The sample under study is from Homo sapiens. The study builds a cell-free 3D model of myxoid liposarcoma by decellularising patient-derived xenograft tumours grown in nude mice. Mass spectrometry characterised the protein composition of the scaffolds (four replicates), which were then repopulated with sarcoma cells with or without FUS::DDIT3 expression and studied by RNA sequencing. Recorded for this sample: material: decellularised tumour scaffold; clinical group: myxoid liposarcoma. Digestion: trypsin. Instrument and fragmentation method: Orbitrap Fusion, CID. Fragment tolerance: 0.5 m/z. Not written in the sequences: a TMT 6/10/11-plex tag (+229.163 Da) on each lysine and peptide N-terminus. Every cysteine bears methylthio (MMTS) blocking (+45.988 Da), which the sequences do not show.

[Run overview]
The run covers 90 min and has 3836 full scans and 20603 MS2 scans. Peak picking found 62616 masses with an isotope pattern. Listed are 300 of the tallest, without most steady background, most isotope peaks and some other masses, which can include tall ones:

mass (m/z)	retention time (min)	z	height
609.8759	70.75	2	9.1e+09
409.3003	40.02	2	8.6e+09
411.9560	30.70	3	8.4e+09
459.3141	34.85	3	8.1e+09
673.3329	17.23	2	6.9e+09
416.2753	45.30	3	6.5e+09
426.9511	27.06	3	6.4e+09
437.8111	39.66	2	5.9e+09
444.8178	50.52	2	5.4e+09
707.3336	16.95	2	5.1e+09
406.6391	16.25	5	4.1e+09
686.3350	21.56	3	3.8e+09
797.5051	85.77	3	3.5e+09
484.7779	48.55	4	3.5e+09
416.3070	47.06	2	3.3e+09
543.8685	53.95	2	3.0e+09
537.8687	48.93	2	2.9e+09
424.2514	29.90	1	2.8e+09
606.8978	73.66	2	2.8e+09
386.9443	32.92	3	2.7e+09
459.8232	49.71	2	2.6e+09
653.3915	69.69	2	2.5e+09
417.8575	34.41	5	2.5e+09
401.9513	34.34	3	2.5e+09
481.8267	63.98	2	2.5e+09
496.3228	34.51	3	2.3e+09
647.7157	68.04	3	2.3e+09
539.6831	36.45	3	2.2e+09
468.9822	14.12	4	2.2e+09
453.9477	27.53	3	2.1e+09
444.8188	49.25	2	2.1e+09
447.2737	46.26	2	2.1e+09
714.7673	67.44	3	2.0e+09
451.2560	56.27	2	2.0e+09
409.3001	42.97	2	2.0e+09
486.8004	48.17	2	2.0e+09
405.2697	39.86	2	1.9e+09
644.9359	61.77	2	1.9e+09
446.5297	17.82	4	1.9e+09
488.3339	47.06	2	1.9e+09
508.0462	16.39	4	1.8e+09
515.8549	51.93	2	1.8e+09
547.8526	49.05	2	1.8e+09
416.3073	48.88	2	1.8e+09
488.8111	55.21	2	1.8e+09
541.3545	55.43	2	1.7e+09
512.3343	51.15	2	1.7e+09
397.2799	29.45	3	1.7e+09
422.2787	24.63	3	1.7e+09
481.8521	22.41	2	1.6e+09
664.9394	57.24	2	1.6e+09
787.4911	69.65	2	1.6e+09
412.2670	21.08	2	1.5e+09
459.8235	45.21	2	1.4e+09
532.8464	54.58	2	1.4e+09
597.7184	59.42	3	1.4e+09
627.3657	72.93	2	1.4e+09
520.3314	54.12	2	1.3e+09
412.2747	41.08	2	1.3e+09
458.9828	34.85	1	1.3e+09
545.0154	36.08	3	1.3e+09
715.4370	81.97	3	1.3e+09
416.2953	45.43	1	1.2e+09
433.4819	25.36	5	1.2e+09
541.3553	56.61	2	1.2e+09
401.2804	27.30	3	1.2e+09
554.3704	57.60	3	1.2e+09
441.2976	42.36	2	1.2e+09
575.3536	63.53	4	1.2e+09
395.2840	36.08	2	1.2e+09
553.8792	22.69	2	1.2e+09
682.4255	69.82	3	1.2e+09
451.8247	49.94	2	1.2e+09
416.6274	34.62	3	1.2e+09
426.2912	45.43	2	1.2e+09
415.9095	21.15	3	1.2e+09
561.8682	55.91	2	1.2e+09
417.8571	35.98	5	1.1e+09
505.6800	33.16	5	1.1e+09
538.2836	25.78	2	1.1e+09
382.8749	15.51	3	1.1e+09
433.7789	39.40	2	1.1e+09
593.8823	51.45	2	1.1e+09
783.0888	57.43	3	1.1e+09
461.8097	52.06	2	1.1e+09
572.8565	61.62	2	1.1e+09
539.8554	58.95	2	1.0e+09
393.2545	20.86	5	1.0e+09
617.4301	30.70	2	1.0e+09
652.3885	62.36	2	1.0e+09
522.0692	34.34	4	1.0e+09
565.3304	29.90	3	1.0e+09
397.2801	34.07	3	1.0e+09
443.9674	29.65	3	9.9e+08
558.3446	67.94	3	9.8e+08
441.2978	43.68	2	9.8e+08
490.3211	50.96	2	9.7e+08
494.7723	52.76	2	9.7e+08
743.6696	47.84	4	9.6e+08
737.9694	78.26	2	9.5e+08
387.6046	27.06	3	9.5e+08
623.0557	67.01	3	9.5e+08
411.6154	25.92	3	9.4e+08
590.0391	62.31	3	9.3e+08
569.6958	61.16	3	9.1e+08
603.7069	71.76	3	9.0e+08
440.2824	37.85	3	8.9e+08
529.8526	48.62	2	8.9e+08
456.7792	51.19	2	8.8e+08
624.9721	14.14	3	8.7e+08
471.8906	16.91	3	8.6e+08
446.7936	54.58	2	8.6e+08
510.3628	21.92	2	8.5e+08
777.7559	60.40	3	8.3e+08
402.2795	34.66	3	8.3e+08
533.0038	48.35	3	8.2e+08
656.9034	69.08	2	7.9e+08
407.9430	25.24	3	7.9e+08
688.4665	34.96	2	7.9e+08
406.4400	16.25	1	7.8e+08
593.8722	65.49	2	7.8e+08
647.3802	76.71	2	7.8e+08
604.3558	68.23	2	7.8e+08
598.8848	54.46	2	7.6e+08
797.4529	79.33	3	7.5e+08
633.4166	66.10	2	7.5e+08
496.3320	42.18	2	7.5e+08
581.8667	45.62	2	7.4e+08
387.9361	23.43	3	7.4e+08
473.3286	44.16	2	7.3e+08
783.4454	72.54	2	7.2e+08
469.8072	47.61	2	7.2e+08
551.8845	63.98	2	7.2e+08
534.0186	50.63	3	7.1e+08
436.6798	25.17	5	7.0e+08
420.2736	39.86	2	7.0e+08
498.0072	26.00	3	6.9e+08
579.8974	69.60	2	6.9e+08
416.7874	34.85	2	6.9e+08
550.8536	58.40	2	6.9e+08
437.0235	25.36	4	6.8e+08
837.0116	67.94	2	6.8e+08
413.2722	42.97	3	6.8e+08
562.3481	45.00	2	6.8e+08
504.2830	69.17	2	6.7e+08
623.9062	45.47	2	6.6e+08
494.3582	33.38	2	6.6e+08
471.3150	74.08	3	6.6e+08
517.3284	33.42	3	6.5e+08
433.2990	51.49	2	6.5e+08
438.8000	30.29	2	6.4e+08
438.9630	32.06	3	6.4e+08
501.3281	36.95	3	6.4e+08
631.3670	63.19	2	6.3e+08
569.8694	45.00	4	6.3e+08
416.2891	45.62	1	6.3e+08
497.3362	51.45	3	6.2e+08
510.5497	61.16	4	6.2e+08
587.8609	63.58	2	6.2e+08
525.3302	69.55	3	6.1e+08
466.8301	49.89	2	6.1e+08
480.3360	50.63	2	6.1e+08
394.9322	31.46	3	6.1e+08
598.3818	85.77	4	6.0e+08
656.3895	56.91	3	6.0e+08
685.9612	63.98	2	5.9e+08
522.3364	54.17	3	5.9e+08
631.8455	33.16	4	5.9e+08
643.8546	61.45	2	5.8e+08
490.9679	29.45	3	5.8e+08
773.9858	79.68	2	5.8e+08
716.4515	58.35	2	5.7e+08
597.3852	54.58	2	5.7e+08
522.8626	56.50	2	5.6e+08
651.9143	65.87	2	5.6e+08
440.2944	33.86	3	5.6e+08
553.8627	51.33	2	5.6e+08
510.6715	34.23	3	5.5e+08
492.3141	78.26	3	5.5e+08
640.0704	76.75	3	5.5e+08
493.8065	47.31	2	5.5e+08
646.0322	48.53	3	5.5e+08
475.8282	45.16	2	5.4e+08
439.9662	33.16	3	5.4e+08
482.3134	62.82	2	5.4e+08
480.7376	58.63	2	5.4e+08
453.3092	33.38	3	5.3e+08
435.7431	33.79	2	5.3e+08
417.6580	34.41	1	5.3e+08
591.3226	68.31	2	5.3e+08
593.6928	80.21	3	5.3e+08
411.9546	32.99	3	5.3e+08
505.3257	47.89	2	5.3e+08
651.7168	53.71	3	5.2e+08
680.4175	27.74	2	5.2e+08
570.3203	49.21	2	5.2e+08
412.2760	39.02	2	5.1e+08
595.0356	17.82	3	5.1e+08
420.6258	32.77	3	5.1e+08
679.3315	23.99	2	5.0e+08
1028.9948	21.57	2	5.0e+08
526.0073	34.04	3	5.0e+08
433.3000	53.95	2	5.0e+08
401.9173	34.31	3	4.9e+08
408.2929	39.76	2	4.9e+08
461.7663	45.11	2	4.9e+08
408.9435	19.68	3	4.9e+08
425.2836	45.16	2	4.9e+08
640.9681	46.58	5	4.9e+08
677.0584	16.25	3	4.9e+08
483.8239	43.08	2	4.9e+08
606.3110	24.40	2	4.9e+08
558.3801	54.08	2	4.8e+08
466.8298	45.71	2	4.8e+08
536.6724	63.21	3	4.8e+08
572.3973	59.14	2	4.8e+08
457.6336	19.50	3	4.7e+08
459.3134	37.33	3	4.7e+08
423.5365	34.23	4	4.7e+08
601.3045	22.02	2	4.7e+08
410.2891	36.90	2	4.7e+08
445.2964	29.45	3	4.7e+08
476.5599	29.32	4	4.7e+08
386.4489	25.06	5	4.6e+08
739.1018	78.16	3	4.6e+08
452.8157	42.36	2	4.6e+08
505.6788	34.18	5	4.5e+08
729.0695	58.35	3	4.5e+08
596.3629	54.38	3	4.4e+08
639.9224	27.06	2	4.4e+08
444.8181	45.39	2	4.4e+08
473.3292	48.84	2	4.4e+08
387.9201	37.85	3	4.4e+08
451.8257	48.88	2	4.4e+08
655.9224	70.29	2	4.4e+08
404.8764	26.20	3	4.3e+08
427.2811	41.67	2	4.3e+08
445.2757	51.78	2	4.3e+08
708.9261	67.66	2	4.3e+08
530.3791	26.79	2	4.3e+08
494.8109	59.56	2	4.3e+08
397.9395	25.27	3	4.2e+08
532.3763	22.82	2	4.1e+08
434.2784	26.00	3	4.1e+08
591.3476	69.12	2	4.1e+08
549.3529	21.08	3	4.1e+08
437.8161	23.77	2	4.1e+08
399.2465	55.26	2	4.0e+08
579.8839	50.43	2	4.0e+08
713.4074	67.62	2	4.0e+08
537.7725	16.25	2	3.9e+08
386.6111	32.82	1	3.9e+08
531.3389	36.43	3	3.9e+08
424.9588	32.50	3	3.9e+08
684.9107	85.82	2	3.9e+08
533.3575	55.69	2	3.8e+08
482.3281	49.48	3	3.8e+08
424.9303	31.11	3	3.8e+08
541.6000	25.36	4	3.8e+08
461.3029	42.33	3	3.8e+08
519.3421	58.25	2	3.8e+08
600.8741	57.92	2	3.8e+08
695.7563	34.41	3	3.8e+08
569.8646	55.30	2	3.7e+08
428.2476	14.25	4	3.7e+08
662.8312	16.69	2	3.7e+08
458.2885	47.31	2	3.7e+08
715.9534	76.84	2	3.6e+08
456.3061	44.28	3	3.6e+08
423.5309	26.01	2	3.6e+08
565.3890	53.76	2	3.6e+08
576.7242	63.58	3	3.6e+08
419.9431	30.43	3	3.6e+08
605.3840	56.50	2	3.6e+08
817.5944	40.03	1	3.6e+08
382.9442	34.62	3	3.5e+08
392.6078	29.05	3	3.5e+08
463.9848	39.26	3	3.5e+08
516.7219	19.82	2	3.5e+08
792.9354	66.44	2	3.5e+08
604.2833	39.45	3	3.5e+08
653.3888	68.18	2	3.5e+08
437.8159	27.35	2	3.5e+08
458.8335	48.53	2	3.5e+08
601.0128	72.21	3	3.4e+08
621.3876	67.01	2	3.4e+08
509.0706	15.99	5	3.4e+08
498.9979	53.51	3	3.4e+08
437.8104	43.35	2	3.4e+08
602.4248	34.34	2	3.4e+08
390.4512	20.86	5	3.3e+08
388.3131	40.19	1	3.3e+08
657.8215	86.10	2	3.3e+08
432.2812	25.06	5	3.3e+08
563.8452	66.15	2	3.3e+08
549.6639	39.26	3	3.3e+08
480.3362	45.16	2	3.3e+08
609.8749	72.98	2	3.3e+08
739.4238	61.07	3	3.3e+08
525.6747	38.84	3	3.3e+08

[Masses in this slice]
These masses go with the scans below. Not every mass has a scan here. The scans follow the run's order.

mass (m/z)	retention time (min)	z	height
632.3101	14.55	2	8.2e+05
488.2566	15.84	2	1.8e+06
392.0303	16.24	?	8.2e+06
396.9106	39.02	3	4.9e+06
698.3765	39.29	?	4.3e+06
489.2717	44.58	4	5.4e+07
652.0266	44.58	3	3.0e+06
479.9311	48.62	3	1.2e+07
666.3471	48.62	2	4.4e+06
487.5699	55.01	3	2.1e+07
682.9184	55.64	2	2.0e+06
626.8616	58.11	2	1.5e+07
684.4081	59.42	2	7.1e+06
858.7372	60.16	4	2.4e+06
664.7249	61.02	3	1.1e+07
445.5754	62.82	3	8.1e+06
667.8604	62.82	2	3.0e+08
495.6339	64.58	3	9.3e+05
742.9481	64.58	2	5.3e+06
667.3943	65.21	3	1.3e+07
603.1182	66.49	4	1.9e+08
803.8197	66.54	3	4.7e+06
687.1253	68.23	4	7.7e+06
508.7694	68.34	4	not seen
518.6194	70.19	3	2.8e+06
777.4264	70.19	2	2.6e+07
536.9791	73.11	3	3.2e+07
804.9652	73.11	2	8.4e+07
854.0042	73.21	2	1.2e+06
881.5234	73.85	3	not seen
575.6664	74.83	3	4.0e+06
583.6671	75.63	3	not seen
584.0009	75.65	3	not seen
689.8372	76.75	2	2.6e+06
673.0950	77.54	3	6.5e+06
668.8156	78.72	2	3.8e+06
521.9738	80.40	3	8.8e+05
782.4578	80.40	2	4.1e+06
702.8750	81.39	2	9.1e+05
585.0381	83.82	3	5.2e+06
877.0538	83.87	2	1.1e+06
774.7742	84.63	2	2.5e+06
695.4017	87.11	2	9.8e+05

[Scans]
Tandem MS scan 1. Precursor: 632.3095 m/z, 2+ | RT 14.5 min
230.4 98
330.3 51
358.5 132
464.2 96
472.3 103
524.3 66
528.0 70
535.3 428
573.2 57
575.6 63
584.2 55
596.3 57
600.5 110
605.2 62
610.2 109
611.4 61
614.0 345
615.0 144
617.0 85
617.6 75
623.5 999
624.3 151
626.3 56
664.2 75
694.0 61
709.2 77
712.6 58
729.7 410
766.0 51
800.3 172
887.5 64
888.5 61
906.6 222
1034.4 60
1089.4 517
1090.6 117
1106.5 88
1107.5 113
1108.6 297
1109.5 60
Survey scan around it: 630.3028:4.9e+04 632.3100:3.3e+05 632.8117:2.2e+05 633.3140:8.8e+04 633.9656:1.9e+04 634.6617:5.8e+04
Proposed sequence: QNQEASSDR
Est. probability: 0.99
Fragment matches:
mz,ion
464.2,y4
535.3,y5
664.2,y6
906.6,y8
358.5,b1
472.3,b2
600.5,b3
729.7,b4
800.3,b5
887.5,b6
1089.4,b8
330.3,a1
623.5,prec-H2O²⁺
1090.6,b8 iso1

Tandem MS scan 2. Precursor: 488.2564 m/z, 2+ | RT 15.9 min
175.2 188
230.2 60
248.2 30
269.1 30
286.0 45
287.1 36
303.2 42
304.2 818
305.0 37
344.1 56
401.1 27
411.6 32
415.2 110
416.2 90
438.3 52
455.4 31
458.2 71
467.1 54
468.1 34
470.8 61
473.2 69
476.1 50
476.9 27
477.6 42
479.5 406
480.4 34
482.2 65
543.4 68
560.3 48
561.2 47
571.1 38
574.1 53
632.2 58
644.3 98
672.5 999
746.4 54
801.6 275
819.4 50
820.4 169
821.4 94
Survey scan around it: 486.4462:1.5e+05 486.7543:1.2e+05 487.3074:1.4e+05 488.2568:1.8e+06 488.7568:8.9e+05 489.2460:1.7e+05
Proposed sequence: NAAGEER
Est. probability: 0.95
Fragment matches:
mz,ion
175.2,y1
304.2,y2
632.2,y6
344.1,b1
415.2,b2
672.5,b5
801.6,b6
473.2,y4-NH3
458.2,a3
644.3,a5
479.5,prec-H2O²⁺

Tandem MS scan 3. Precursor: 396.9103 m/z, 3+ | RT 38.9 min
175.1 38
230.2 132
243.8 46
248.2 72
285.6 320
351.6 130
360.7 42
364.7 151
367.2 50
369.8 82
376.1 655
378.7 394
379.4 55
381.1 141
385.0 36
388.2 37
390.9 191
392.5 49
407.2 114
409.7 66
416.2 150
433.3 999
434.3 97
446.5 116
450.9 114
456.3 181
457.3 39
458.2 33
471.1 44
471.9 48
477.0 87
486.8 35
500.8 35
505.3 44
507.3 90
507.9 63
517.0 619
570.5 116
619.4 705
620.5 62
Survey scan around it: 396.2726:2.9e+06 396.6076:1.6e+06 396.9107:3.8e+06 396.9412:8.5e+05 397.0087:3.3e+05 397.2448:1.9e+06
Proposed sequence: unassigned

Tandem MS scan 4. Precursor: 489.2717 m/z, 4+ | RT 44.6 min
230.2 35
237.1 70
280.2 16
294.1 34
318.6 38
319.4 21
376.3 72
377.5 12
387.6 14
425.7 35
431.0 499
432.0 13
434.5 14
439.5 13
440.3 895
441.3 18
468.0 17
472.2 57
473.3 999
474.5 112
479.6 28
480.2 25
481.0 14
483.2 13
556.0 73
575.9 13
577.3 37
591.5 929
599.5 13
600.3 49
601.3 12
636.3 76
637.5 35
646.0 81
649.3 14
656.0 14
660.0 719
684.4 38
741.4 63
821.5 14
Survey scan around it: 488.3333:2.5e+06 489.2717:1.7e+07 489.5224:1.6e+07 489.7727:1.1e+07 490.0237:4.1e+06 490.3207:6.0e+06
Proposed sequence: KPYCNAHYPK
Est. probability: 0.99
Fragment matches:
mz,ion
376.3,y1
473.3,y2
237.1,y2²⁺
636.3,y3
318.6,y3²⁺
294.1,b1²⁺
556.0,b5²⁺
591.5,b6²⁺
660.0,b7²⁺
440.3,b7³⁺
741.4,b8²⁺
377.5,y1 iso1
474.5,y2 iso1
637.5,y3 iso1

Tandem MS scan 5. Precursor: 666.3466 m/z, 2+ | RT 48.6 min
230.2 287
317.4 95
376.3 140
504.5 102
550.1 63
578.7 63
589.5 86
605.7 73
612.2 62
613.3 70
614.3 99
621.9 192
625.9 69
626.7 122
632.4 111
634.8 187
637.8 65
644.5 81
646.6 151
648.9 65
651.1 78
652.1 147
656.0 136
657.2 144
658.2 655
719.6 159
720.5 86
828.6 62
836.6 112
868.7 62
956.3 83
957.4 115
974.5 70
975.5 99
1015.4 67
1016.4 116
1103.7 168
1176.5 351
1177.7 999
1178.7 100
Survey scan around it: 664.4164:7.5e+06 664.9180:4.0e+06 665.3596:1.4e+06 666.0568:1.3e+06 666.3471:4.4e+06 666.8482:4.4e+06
Proposed sequence: SCFSQQK
Est. probability: 0.98
Fragment matches:
mz,ion
376.3,y1
504.5,y2
632.4,y3
719.6,y4
1015.4,y6
317.4,b1
613.3,b3
828.6,b5
956.3,b6
720.5,y4 iso1

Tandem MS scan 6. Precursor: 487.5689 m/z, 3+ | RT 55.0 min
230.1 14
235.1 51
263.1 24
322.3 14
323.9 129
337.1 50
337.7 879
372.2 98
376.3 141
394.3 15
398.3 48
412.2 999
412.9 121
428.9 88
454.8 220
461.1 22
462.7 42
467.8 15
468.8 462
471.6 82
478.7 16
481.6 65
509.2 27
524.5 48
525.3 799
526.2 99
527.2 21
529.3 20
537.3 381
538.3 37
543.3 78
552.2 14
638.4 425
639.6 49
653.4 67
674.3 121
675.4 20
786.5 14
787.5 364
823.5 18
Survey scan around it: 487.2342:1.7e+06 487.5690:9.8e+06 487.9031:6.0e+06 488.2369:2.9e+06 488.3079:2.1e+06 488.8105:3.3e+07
Proposed sequence: GSYHCICK
Est. probability: 0.99
Fragment matches:
mz,ion
376.3,y1
525.3,y2
263.1,y2²⁺
638.4,y3
787.5,y4
462.7,y5²⁺
537.3,b3
674.3,b4
337.7,b4²⁺
412.2,b5²⁺
468.8,b6²⁺
543.3,b7²⁺
509.2,a3
481.6,prec-H2O³⁺
526.2,y2 iso1
538.3,b3 iso1
675.4,b4 iso1

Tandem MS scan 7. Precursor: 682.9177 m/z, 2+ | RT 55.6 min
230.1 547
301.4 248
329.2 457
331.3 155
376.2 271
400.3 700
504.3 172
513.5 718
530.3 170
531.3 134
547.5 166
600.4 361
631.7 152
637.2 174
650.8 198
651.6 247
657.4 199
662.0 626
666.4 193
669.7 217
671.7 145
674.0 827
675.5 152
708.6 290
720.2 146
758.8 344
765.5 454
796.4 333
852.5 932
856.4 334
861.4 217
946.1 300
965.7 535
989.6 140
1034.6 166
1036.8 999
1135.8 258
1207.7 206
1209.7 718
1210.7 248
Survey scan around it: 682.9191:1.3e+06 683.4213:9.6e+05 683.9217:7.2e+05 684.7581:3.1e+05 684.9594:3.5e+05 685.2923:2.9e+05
Proposed sequence: VAISGGFQK
Est. probability: 0.99
Fragment matches:
mz,ion
376.2,y1
504.3,y2
651.6,y3
708.6,y4
765.5,y5
852.5,y6
965.7,y7
1036.8,y8
329.2,b1
400.3,b2
513.5,b3
600.4,b4
657.4,b5
861.4,b7
989.6,b8
301.4,a1
674.0,prec-H2O²⁺

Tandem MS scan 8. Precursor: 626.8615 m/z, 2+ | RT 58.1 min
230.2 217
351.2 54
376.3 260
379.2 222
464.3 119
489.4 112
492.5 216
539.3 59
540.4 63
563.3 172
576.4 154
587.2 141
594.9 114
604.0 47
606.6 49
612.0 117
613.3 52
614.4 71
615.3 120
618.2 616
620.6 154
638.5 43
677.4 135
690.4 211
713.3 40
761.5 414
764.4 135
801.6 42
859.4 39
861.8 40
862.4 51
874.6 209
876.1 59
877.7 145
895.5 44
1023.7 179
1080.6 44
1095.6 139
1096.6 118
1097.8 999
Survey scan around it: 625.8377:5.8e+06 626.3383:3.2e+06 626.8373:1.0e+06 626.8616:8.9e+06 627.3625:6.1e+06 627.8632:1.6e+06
Proposed sequence: CIANSLK
Est. probability: 0.99
Fragment matches:
mz,ion
376.3,y1
489.4,y2
576.4,y3
690.4,y4
761.5,y5
874.6,y6
379.2,b1
563.3,b3
677.4,b4
764.4,b5
859.4,b6-H2O
351.2,a1
464.3,a2
618.2,prec-H2O²⁺

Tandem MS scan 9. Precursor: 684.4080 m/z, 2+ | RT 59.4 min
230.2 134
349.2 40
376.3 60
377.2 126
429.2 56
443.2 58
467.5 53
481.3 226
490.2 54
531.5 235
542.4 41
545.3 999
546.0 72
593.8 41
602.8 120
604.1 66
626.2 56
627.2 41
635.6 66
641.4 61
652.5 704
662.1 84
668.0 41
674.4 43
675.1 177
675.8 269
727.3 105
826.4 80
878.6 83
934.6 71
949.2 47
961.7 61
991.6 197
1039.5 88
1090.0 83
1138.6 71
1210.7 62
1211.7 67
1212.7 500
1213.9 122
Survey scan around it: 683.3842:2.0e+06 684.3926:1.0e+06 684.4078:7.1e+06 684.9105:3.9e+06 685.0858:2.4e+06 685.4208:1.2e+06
Proposed sequence: FLNKQPY
Est. probability: 0.98
Fragment matches:
mz,ion
878.6,y5
991.6,y6
377.2,b1
490.2,b2
961.7,b4
481.3,b4²⁺
545.3,b5²⁺
349.2,a1
675.1,prec-H2O²⁺

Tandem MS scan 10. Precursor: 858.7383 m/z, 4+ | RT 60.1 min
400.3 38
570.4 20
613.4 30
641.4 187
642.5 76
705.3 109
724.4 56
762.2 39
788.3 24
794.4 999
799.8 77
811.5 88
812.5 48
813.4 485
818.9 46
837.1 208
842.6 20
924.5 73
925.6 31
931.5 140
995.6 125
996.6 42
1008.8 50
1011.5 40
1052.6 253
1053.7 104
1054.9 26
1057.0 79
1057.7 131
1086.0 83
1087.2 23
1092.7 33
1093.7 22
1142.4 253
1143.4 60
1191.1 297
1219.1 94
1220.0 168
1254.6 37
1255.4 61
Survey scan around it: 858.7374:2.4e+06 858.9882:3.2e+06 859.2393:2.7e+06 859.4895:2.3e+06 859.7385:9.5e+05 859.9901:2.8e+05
Proposed sequence: GLP[+15.9949]GAP[+15.9949]GIAGPP[+15.9949]GPP[+15.9949]GFGKP[+15.9949]GLP[+15.9949]GLKGER
Est. probability: 0.35
Fragment matches:
mz,ion
1008.8,y15²⁺
1057.0,y16²⁺
705.3,y16³⁺
1086.0,y17²⁺
1142.4,y18²⁺
1191.1,y19²⁺
1219.1,y20²⁺
813.4,y20³⁺
1254.6,y21²⁺
837.1,y21³⁺
931.5,y24³⁺
400.3,b2
570.4,b4
641.4,b5
811.5,b7
924.5,b8
995.6,b9
1052.6,b10
613.4,a5
794.4,b16²⁺ or y19³⁺
642.5,b5 iso1
812.5,b7 iso1
925.6,b8 iso1
996.6,b9 iso1
1053.7,b10 iso1

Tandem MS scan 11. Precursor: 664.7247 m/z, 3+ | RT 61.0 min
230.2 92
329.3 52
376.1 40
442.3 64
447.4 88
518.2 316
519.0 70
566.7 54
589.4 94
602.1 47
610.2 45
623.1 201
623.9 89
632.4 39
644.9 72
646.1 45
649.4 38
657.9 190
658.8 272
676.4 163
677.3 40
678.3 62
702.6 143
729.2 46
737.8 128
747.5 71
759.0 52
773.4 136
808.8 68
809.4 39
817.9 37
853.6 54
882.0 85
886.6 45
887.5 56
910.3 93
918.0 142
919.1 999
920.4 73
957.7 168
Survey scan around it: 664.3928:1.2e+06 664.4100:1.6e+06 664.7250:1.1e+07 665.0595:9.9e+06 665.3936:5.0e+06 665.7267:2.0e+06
Proposed sequence: GLCEKPLASAAAK
Est. probability: 0.99
Fragment matches:
mz,ion
376.1,y1
447.4,y2
518.2,y3
589.4,y4
676.4,y5
747.5,y6
957.7,y8
657.9,y9²⁺
853.6,y12²⁺
678.3,b4
623.1,b7²⁺
702.6,b9²⁺
737.8,b10²⁺
773.4,b11²⁺
677.3,y5 iso1

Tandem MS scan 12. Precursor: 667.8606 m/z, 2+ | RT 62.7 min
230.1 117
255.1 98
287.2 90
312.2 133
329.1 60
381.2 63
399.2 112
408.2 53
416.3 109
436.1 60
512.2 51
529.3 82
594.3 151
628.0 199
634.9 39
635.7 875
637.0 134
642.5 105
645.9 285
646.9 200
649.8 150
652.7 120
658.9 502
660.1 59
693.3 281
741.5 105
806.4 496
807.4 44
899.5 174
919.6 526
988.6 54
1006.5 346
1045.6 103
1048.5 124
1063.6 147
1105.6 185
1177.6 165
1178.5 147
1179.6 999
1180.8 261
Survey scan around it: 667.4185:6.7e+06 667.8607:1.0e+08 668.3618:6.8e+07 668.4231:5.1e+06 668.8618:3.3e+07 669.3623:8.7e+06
Proposed sequence: GCGTVLLSGPR
Est. probability: 0.99
Fragment matches:
mz,ion
329.1,y3
416.3,y4
529.3,y5
642.5,y6
741.5,y7
899.5,y9
1048.5,y10
287.2,b1
436.1,b2
594.3,b4
693.3,b5
806.4,b6
919.6,b7
1006.5,b8
1063.6,b9
255.1,y2-NH3
312.2,y3-NH3
399.2,y4-NH3
512.2,y5-NH3
988.6,b8-H2O
1045.6,b9-H2O
408.2,a2
658.9,prec-H2O²⁺
807.4,b6 iso1

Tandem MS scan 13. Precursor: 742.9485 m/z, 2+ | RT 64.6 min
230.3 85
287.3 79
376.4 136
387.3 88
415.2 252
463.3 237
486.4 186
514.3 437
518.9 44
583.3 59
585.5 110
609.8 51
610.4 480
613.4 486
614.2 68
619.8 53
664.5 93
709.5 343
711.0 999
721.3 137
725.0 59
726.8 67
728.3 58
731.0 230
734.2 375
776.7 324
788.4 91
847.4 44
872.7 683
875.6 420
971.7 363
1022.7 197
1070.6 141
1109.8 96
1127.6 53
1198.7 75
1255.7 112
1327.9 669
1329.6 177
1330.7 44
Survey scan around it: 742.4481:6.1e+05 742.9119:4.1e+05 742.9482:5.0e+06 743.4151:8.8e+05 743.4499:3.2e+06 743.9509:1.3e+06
Proposed sequence: GQVVYVFSK
Est. probability: 0.99
Fragment matches:
mz,ion
376.4,y1
463.3,y2
610.4,y3
709.5,y4
872.7,y5
971.7,y6
1070.6,y7
1198.7,y8
287.3,b1
415.2,b2
514.3,b3
613.4,b4
776.7,b5
875.6,b6
1022.7,b7
1109.8,b8
387.3,a2
486.4,a3
585.5,a4
734.2,prec-H2O²⁺
614.2,b4 iso1

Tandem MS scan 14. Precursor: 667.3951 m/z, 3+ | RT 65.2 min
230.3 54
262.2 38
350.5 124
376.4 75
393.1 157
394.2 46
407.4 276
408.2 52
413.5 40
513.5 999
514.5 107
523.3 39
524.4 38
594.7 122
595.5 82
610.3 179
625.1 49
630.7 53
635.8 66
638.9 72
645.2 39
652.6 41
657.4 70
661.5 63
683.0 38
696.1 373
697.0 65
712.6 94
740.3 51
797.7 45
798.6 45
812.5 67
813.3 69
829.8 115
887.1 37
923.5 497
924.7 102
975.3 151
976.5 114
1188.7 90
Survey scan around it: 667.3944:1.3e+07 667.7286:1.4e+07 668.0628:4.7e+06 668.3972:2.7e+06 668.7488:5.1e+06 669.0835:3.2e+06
Proposed sequence: IKIPDYSDSFK
Est. probability: 0.99
Fragment matches:
mz,ion
376.4,y1
523.3,y2
262.2,y2²⁺
610.3,y3
812.5,y5
975.3,y6
829.8,y10²⁺
350.5,b2²⁺
513.5,b5²⁺
1188.7,b6
696.1,b8²⁺
594.7,y8²⁺ or b6²⁺
661.5,prec-H2O³⁺
976.5,y6 iso1

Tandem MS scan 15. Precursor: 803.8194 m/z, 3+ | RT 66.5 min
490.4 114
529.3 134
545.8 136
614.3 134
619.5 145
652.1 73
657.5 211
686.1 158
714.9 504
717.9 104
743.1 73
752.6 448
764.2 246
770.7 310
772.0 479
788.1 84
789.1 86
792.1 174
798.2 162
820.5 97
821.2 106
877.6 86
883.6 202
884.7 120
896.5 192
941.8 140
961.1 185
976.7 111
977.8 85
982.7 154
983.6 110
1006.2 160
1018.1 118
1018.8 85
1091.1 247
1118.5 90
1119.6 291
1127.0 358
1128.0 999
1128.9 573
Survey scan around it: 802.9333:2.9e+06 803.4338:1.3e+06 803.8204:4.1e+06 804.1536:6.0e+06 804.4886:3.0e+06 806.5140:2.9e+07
Proposed sequence: GLEQLLVGGSHLKENK
Est. probability: 0.99
Fragment matches:
mz,ion
490.4,y2
619.5,y3
976.7,y4
686.1,y8²⁺
764.2,y10²⁺
820.5,y11²⁺
529.3,b3
657.5,b4
770.7,b5
883.6,b6
982.7,b7
717.9,b12²⁺
896.5,b13²⁺
1018.1,b15²⁺
752.6,b5-H2O
652.1,b11-H2O²⁺
798.2,prec-H2O³⁺
884.7,b6 iso1
977.8,y4 iso1
983.6,b7 iso1

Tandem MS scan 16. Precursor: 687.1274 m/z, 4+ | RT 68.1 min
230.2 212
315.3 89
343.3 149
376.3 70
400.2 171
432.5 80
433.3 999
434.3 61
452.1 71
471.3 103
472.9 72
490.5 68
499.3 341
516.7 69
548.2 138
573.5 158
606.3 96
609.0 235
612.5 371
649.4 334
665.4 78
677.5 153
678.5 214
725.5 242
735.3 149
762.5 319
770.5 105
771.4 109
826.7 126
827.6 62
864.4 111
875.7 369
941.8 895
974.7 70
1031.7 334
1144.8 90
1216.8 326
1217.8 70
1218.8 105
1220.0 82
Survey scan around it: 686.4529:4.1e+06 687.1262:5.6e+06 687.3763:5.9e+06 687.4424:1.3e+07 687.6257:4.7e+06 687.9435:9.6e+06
Proposed sequence: QFTPCQLLADHANSPNKK
Est. probability: 0.99
Fragment matches:
mz,ion
376.3,y1
472.9,y4²⁺
1031.7,y5
516.7,y5²⁺
573.5,y6²⁺
1216.8,y7
609.0,y7²⁺
677.5,y8²⁺
735.3,y9²⁺
490.5,y9³⁺
770.5,y10²⁺
826.7,y11²⁺
606.3,b3
1217.8,y7 iso1

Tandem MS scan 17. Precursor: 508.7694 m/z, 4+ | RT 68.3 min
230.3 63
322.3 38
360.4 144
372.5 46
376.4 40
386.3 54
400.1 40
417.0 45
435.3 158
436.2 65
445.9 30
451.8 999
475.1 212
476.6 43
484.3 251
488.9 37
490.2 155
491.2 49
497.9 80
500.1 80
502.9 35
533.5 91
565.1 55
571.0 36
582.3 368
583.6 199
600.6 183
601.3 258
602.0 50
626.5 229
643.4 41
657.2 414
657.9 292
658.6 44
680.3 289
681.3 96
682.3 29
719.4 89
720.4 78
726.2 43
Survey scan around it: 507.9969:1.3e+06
Proposed sequence: CGEDYKLHFIFR
Est. probability: 0.99
Fragment matches:
mz,ion
322.3,y2
435.3,y3
582.3,y4
719.4,y5
360.4,y5²⁺
417.0,y6²⁺
451.8,y8³⁺
490.2,y9³⁺
680.3,b4
601.3,b6²⁺
657.2,b7²⁺
681.3,b4 iso1

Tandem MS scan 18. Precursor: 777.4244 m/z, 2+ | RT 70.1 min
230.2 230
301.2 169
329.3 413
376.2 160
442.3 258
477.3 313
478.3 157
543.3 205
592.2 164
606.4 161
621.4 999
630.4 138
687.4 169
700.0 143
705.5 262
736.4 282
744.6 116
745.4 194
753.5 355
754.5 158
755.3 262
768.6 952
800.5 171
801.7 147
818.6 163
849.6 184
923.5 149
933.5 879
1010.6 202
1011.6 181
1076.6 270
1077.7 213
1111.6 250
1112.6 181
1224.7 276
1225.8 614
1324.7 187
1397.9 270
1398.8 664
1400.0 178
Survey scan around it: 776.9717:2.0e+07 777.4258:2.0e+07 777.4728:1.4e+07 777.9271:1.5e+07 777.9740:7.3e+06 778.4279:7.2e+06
Proposed sequence: VCNLIDSGTK
Est. probability: 0.99
Fragment matches:
mz,ion
376.2,y1
477.3,y2
621.4,y4
736.4,y5
849.6,y6
1076.6,y8
1225.8,y9
329.3,b1
478.3,b2
592.2,b3
705.5,b4
818.6,b5
933.5,b6
687.4,b4-H2O
800.5,b5-H2O
301.2,a1
768.6,prec-H2O²⁺
1077.7,y8 iso1

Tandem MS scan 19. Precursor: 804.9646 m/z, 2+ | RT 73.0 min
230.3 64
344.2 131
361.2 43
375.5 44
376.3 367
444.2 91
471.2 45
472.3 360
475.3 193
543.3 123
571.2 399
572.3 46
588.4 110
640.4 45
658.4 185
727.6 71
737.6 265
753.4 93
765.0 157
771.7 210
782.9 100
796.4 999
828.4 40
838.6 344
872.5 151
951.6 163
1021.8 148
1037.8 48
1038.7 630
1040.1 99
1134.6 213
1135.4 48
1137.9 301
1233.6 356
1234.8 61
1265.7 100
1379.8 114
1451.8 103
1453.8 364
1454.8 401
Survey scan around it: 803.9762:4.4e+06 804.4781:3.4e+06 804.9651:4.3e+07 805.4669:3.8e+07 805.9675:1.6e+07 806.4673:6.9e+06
Proposed sequence: NQVSLTCLVK
Est. probability: 0.99
Fragment matches:
mz,ion
376.3,y1
475.3,y2
588.4,y3
737.6,y4
838.6,y5
951.6,y6
1038.7,y7
1137.9,y8
1265.7,y9
344.2,b1
472.3,b2
571.2,b3
658.4,b4
872.5,b6
1134.6,b8
1233.6,b9
640.4,b4-H2O
753.4,b5-H2O
444.2,a2
543.3,a3
796.4,prec-H2O²⁺
572.3,b3 iso1
1135.4,b8 iso1
1234.8,b9 iso1

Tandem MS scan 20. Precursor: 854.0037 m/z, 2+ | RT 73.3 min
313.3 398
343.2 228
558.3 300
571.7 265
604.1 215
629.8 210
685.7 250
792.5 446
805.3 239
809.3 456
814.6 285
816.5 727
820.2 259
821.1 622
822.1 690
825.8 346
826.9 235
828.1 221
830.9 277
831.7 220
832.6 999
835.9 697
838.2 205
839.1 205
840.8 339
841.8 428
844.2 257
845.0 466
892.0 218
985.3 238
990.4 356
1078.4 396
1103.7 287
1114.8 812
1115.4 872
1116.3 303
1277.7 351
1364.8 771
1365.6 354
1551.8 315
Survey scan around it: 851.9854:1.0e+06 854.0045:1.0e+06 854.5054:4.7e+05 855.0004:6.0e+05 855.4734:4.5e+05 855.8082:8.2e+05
Proposed sequence: ISQAYVVLGSATLR
Est. probability: 0.99
Fragment matches:
mz,ion
816.5,y8
1078.4,y10
1277.7,y12
1364.8,y13
343.2,b1
558.3,b3
792.5,b5
1103.7,b8
845.0,prec-H2O²⁺
1365.6,y13 iso1

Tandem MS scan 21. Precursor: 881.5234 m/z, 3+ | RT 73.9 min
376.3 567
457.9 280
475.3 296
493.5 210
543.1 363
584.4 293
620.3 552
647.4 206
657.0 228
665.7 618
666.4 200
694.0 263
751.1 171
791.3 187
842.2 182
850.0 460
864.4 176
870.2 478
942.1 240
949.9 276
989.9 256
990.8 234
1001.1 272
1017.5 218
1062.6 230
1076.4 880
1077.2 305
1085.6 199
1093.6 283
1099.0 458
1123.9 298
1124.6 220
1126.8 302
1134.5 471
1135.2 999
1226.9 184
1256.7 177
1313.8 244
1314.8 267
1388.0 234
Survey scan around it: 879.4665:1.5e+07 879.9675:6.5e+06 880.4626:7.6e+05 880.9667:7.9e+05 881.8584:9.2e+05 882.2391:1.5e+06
Proposed sequence: LSGTVGVAAVTAGPGLTNTVTAVK
Est. probability: 0.90
Fragment matches:
mz,ion
376.3,y1
475.3,y2
647.4,y4
1062.6,y8
665.7,y11²⁺
694.0,y12²⁺
949.9,y18²⁺
457.9,b8²⁺
493.5,b9²⁺
543.1,b10²⁺
1256.7,b12
1313.8,b13
791.3,b16²⁺
1134.5,b23²⁺

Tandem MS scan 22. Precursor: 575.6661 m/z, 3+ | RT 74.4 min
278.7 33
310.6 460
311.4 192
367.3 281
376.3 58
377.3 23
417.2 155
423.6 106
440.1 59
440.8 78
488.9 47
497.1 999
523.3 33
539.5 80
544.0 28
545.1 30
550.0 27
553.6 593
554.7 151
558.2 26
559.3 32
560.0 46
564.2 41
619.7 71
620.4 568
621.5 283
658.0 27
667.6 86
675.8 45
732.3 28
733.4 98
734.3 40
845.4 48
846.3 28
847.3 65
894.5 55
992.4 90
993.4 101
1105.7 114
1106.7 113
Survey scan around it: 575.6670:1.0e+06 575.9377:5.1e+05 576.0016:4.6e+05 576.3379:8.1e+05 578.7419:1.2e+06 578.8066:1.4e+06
Proposed sequence: QFINLM[+15.9949]LPM[+15.9949]K
Est. probability: 0.99
Fragment matches:
mz,ion
376.3,y1
523.3,y2
620.4,y3
310.6,y3²⁺
733.4,y4
367.3,y4²⁺
440.8,y5²⁺
993.4,y6
732.3,b4
845.4,b5
423.6,b5²⁺
992.4,b6
1105.7,b7
553.6,b7²⁺
497.1,b6²⁺ or y6²⁺
621.5,y3 iso1
734.3,y4 iso1
846.3,b5 iso1

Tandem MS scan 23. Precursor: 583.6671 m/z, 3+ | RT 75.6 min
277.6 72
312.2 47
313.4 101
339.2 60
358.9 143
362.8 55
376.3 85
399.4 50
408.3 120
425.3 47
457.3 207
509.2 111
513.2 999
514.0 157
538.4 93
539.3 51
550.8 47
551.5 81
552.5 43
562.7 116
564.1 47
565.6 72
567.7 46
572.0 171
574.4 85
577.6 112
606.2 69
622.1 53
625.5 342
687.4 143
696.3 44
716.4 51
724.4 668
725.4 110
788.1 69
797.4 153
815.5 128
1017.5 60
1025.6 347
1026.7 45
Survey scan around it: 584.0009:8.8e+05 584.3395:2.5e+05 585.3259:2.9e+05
Proposed sequence: VQPAVPLQCLLHR
Est. probability: 0.99
Fragment matches:
mz,ion
312.2,y2
425.3,y3
538.4,y4
687.4,y5
815.5,y6
1025.6,y8
513.2,y8²⁺
562.7,y9²⁺
457.3,b2
625.5,b4
313.4,b4²⁺
724.4,b5
362.8,b5²⁺
788.1,b12²⁺
408.3,y6²⁺ or y3-NH3
577.6,prec-H2O³⁺
725.4,b5 iso1
1026.7,y8 iso1

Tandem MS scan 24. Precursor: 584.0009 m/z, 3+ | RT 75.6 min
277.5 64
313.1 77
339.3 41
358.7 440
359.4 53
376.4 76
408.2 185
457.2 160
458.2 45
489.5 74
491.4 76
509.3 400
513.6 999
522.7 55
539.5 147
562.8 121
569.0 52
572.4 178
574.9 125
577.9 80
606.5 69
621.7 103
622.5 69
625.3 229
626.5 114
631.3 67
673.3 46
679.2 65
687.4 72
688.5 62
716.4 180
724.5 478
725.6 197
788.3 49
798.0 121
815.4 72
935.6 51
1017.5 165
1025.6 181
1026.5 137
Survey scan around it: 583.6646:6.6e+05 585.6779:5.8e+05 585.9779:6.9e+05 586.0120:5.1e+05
Proposed sequence: VQPAVPLQCLLHR with an M+1 precursor
Est. probability: 0.99
Fragment matches:
mz,ion
687.4,y5
815.4,y6
1025.6,y8
513.6,y8²⁺
562.8,y9²⁺
457.2,b2
625.3,b4
724.5,b5
606.5,b9²⁺
788.3,b12²⁺
408.2,y6²⁺ or y3-NH3
577.9,prec-H2O³⁺
458.2,b2 iso1
725.6,b5 iso1
1026.5,y8 iso1

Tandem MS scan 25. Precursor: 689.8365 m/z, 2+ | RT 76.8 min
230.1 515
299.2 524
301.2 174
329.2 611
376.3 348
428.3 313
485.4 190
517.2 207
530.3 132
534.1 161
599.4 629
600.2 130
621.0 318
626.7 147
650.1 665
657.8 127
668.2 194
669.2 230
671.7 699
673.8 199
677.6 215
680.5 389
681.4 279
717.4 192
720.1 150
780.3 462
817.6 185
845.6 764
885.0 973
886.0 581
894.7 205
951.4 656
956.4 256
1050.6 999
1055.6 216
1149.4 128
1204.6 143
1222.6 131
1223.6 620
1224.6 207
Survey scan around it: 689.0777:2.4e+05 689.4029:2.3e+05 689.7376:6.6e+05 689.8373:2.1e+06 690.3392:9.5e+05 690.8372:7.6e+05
Proposed sequence: VVGNPCPICR
Est. probability: 0.99
Fragment matches:
mz,ion
534.1,y4
780.3,y6
951.4,y8
1050.6,y9
329.2,b1
428.3,b2
485.4,b3
599.4,b4
845.6,b6
1055.6,b8
1204.6,b9
517.2,y4-NH3
301.2,a1
817.6,a6
680.5,prec-H2O²⁺
600.2,b4 iso1

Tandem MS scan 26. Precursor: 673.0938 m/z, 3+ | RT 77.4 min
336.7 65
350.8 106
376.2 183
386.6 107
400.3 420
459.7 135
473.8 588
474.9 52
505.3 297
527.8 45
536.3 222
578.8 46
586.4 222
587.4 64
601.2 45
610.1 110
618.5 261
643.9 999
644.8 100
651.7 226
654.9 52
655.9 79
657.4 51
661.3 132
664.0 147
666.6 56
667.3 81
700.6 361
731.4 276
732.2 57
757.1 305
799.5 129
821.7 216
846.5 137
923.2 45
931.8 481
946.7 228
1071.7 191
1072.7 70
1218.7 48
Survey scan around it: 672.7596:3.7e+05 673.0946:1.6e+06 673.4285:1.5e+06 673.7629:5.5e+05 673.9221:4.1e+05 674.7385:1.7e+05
Proposed sequence: KLVFPQDLLEK
Est. probability: 0.99
Fragment matches:
mz,ion
376.2,y1
505.3,y2
618.5,y3
731.4,y4
846.5,y5
1071.7,y7
536.3,y7²⁺
1218.7,y8
610.1,y8²⁺
350.8,b2²⁺
799.5,b3
400.3,b3²⁺
946.7,b4
473.8,b4²⁺
586.4,b6²⁺
643.9,b7²⁺
757.1,b9²⁺
821.7,b10²⁺
700.6,b2 or b8²⁺
667.3,prec-H2O³⁺
732.2,y4 iso1
1072.7,y7 iso1

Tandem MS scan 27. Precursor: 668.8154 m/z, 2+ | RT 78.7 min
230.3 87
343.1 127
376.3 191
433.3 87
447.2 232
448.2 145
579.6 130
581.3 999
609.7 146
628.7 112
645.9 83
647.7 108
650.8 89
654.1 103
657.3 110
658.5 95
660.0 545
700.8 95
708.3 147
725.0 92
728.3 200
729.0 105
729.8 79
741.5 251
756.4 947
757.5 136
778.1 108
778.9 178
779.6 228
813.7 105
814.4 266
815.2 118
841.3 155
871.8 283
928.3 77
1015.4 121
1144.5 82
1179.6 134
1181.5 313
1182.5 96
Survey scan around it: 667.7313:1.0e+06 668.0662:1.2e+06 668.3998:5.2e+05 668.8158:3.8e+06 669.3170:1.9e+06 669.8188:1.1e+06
Proposed sequence: SCDFLSSFR
Est. probability: 0.99
Fragment matches:
mz,ion
756.4,y6
581.3,b3
728.3,b4
841.3,b5
928.3,b6
1015.4,b7
1144.5,b8-H2O
660.0,prec-H2O²⁺
757.5,y6 iso1

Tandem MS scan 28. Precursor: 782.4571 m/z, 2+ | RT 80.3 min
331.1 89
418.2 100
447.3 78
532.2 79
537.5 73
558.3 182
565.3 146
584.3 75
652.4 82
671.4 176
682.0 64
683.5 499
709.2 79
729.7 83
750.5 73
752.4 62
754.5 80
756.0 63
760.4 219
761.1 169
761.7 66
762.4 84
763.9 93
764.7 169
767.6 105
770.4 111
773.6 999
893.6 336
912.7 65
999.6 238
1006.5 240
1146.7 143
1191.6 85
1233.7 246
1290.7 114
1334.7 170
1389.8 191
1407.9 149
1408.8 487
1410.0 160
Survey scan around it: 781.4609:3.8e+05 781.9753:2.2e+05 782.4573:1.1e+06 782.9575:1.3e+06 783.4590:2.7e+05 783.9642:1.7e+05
Proposed sequence: TSFSQILGQVVR
Est. probability: 0.99
Fragment matches:
mz,ion
558.3,y5
671.4,y6
912.7,y8
999.6,y9
1146.7,y10
1233.7,y11
331.1,b1
418.2,b2
565.3,b3
652.4,b4
893.6,b6
1006.5,b7
1191.6,b9
1290.7,b10
1389.8,b11
762.4,b5-H2O
537.5,a3
752.4,a5
773.6,prec-H2O²⁺

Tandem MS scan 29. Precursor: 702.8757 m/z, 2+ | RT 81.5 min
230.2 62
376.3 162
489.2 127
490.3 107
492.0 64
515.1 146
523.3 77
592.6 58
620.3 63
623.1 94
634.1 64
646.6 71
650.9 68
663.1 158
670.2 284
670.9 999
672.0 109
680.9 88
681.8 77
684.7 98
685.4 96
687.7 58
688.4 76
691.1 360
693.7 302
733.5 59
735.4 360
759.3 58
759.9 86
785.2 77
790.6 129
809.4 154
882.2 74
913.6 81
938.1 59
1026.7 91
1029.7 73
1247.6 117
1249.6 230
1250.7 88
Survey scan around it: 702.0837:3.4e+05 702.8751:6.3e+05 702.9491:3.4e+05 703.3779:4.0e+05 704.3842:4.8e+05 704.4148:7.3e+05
Proposed sequence: CIQDFFK
Est. probability: 0.99
Fragment matches:
mz,ion
376.3,y1
523.3,y2
670.2,y3
913.6,y5
1026.7,y6
492.0,b2
620.3,b3
735.4,b4
882.2,b5
1029.7,b6
693.7,prec-H2O²⁺

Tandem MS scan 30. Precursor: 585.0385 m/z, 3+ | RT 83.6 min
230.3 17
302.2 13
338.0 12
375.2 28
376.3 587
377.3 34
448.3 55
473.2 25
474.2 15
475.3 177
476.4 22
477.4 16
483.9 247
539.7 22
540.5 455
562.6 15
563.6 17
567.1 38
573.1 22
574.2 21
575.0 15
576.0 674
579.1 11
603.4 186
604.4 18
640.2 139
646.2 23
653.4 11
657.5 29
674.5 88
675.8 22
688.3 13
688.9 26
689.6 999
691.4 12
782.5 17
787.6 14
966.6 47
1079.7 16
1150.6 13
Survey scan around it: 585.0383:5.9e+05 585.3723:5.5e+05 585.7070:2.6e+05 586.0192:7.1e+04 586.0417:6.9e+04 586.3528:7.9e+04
Proposed sequence: VGPAVELALAQVK
Est. probability: 0.99
Fragment matches:
mz,ion
376.3,y1
475.3,y2
603.4,y3
674.5,y4
787.6,y5
653.4,b5
782.5,b6
448.3,b7²⁺
966.6,b8
483.9,b8²⁺
1079.7,b9
540.5,b9²⁺
576.0,b10²⁺
640.2,b11²⁺
689.6,b12²⁺
657.5,y4-NH3
377.3,y1 iso1
476.4,y2 iso1
604.4,y3 iso1

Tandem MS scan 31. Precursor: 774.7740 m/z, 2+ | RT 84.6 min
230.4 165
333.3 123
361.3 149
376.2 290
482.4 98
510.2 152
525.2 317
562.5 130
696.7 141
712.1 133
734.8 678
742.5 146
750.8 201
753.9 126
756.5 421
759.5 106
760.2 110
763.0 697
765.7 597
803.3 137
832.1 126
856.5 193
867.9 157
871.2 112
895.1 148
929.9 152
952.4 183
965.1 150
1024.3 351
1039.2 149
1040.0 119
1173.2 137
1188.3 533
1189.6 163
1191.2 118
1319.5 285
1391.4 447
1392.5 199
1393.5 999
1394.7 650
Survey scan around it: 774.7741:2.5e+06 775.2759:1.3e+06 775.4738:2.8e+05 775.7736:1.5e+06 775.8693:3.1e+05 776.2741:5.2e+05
Proposed sequence: MCSCCECK
Est. probability: 0.99
Fragment matches:
mz,ion
376.2,y1
525.2,y2
803.3,y4
952.4,y5
1039.2,y6
1188.3,y7
361.3,b1
510.2,b2
895.1,b5
1024.3,b6
1173.2,b7
333.3,a1
765.7,prec-H2O²⁺

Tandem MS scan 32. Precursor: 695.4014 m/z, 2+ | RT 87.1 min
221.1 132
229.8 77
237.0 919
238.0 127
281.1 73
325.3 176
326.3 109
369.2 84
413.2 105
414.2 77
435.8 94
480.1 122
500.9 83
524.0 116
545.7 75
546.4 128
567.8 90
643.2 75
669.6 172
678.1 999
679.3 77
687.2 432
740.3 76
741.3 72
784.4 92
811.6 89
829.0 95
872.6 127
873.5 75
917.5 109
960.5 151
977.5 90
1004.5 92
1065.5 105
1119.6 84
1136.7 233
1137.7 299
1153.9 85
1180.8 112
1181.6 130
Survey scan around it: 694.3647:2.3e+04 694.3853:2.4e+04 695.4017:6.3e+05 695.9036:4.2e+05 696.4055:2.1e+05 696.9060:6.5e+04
Proposed sequence: not identified

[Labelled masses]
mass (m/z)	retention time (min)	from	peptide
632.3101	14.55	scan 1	QNQEASSDR
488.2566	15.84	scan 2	NAAGEER
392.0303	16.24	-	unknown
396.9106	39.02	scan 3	unknown
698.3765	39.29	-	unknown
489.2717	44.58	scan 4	KPYCNAHYPK
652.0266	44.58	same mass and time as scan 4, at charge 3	KPYCNAHYPK
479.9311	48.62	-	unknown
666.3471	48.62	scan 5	SCFSQQK
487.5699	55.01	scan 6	GSYHCICK
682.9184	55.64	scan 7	VAISGGFQK
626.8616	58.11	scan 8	CIANSLK
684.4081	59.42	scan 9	FLNKQPY
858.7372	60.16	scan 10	GLP[+15.9949]GAP[+15.9949]GIAGPP[+15.9949]GPP[+15.9949]GFGKP[+15.9949]GLP[+15.9949]GLKGER (only a guess)
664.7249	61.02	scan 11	GLCEKPLASAAAK
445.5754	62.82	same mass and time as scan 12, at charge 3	GCGTVLLSGPR
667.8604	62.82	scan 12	GCGTVLLSGPR
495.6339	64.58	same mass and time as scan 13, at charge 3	GQVVYVFSK
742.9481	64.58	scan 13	GQVVYVFSK
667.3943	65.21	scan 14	IKIPDYSDSFK
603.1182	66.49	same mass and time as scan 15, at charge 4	GLEQLLVGGSHLKENK
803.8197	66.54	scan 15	GLEQLLVGGSHLKENK
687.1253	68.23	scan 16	QFTPCQLLADHANSPNKK
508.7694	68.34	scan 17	CGEDYKLHFIFR
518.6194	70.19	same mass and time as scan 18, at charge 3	VCNLIDSGTK
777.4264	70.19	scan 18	VCNLIDSGTK
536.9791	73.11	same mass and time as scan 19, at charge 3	NQVSLTCLVK
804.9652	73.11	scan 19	NQVSLTCLVK
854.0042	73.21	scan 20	ISQAYVVLGSATLR
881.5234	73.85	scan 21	LSGTVGVAAVTAGPGLTNTVTAVK
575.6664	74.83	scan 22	QFINLM[+15.9949]LPM[+15.9949]K
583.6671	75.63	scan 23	VQPAVPLQCLLHR
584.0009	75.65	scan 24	VQPAVPLQCLLHR with an M+1 precursor
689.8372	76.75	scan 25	VVGNPCPICR
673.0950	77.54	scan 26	KLVFPQDLLEK
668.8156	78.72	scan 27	SCDFLSSFR
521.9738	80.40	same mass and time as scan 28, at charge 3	TSFSQILGQVVR
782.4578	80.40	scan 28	TSFSQILGQVVR
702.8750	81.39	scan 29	CIQDFFK
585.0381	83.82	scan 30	VGPAVELALAQVK
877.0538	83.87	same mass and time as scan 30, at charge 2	VGPAVELALAQVK
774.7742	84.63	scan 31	MCSCCECK
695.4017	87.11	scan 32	unknown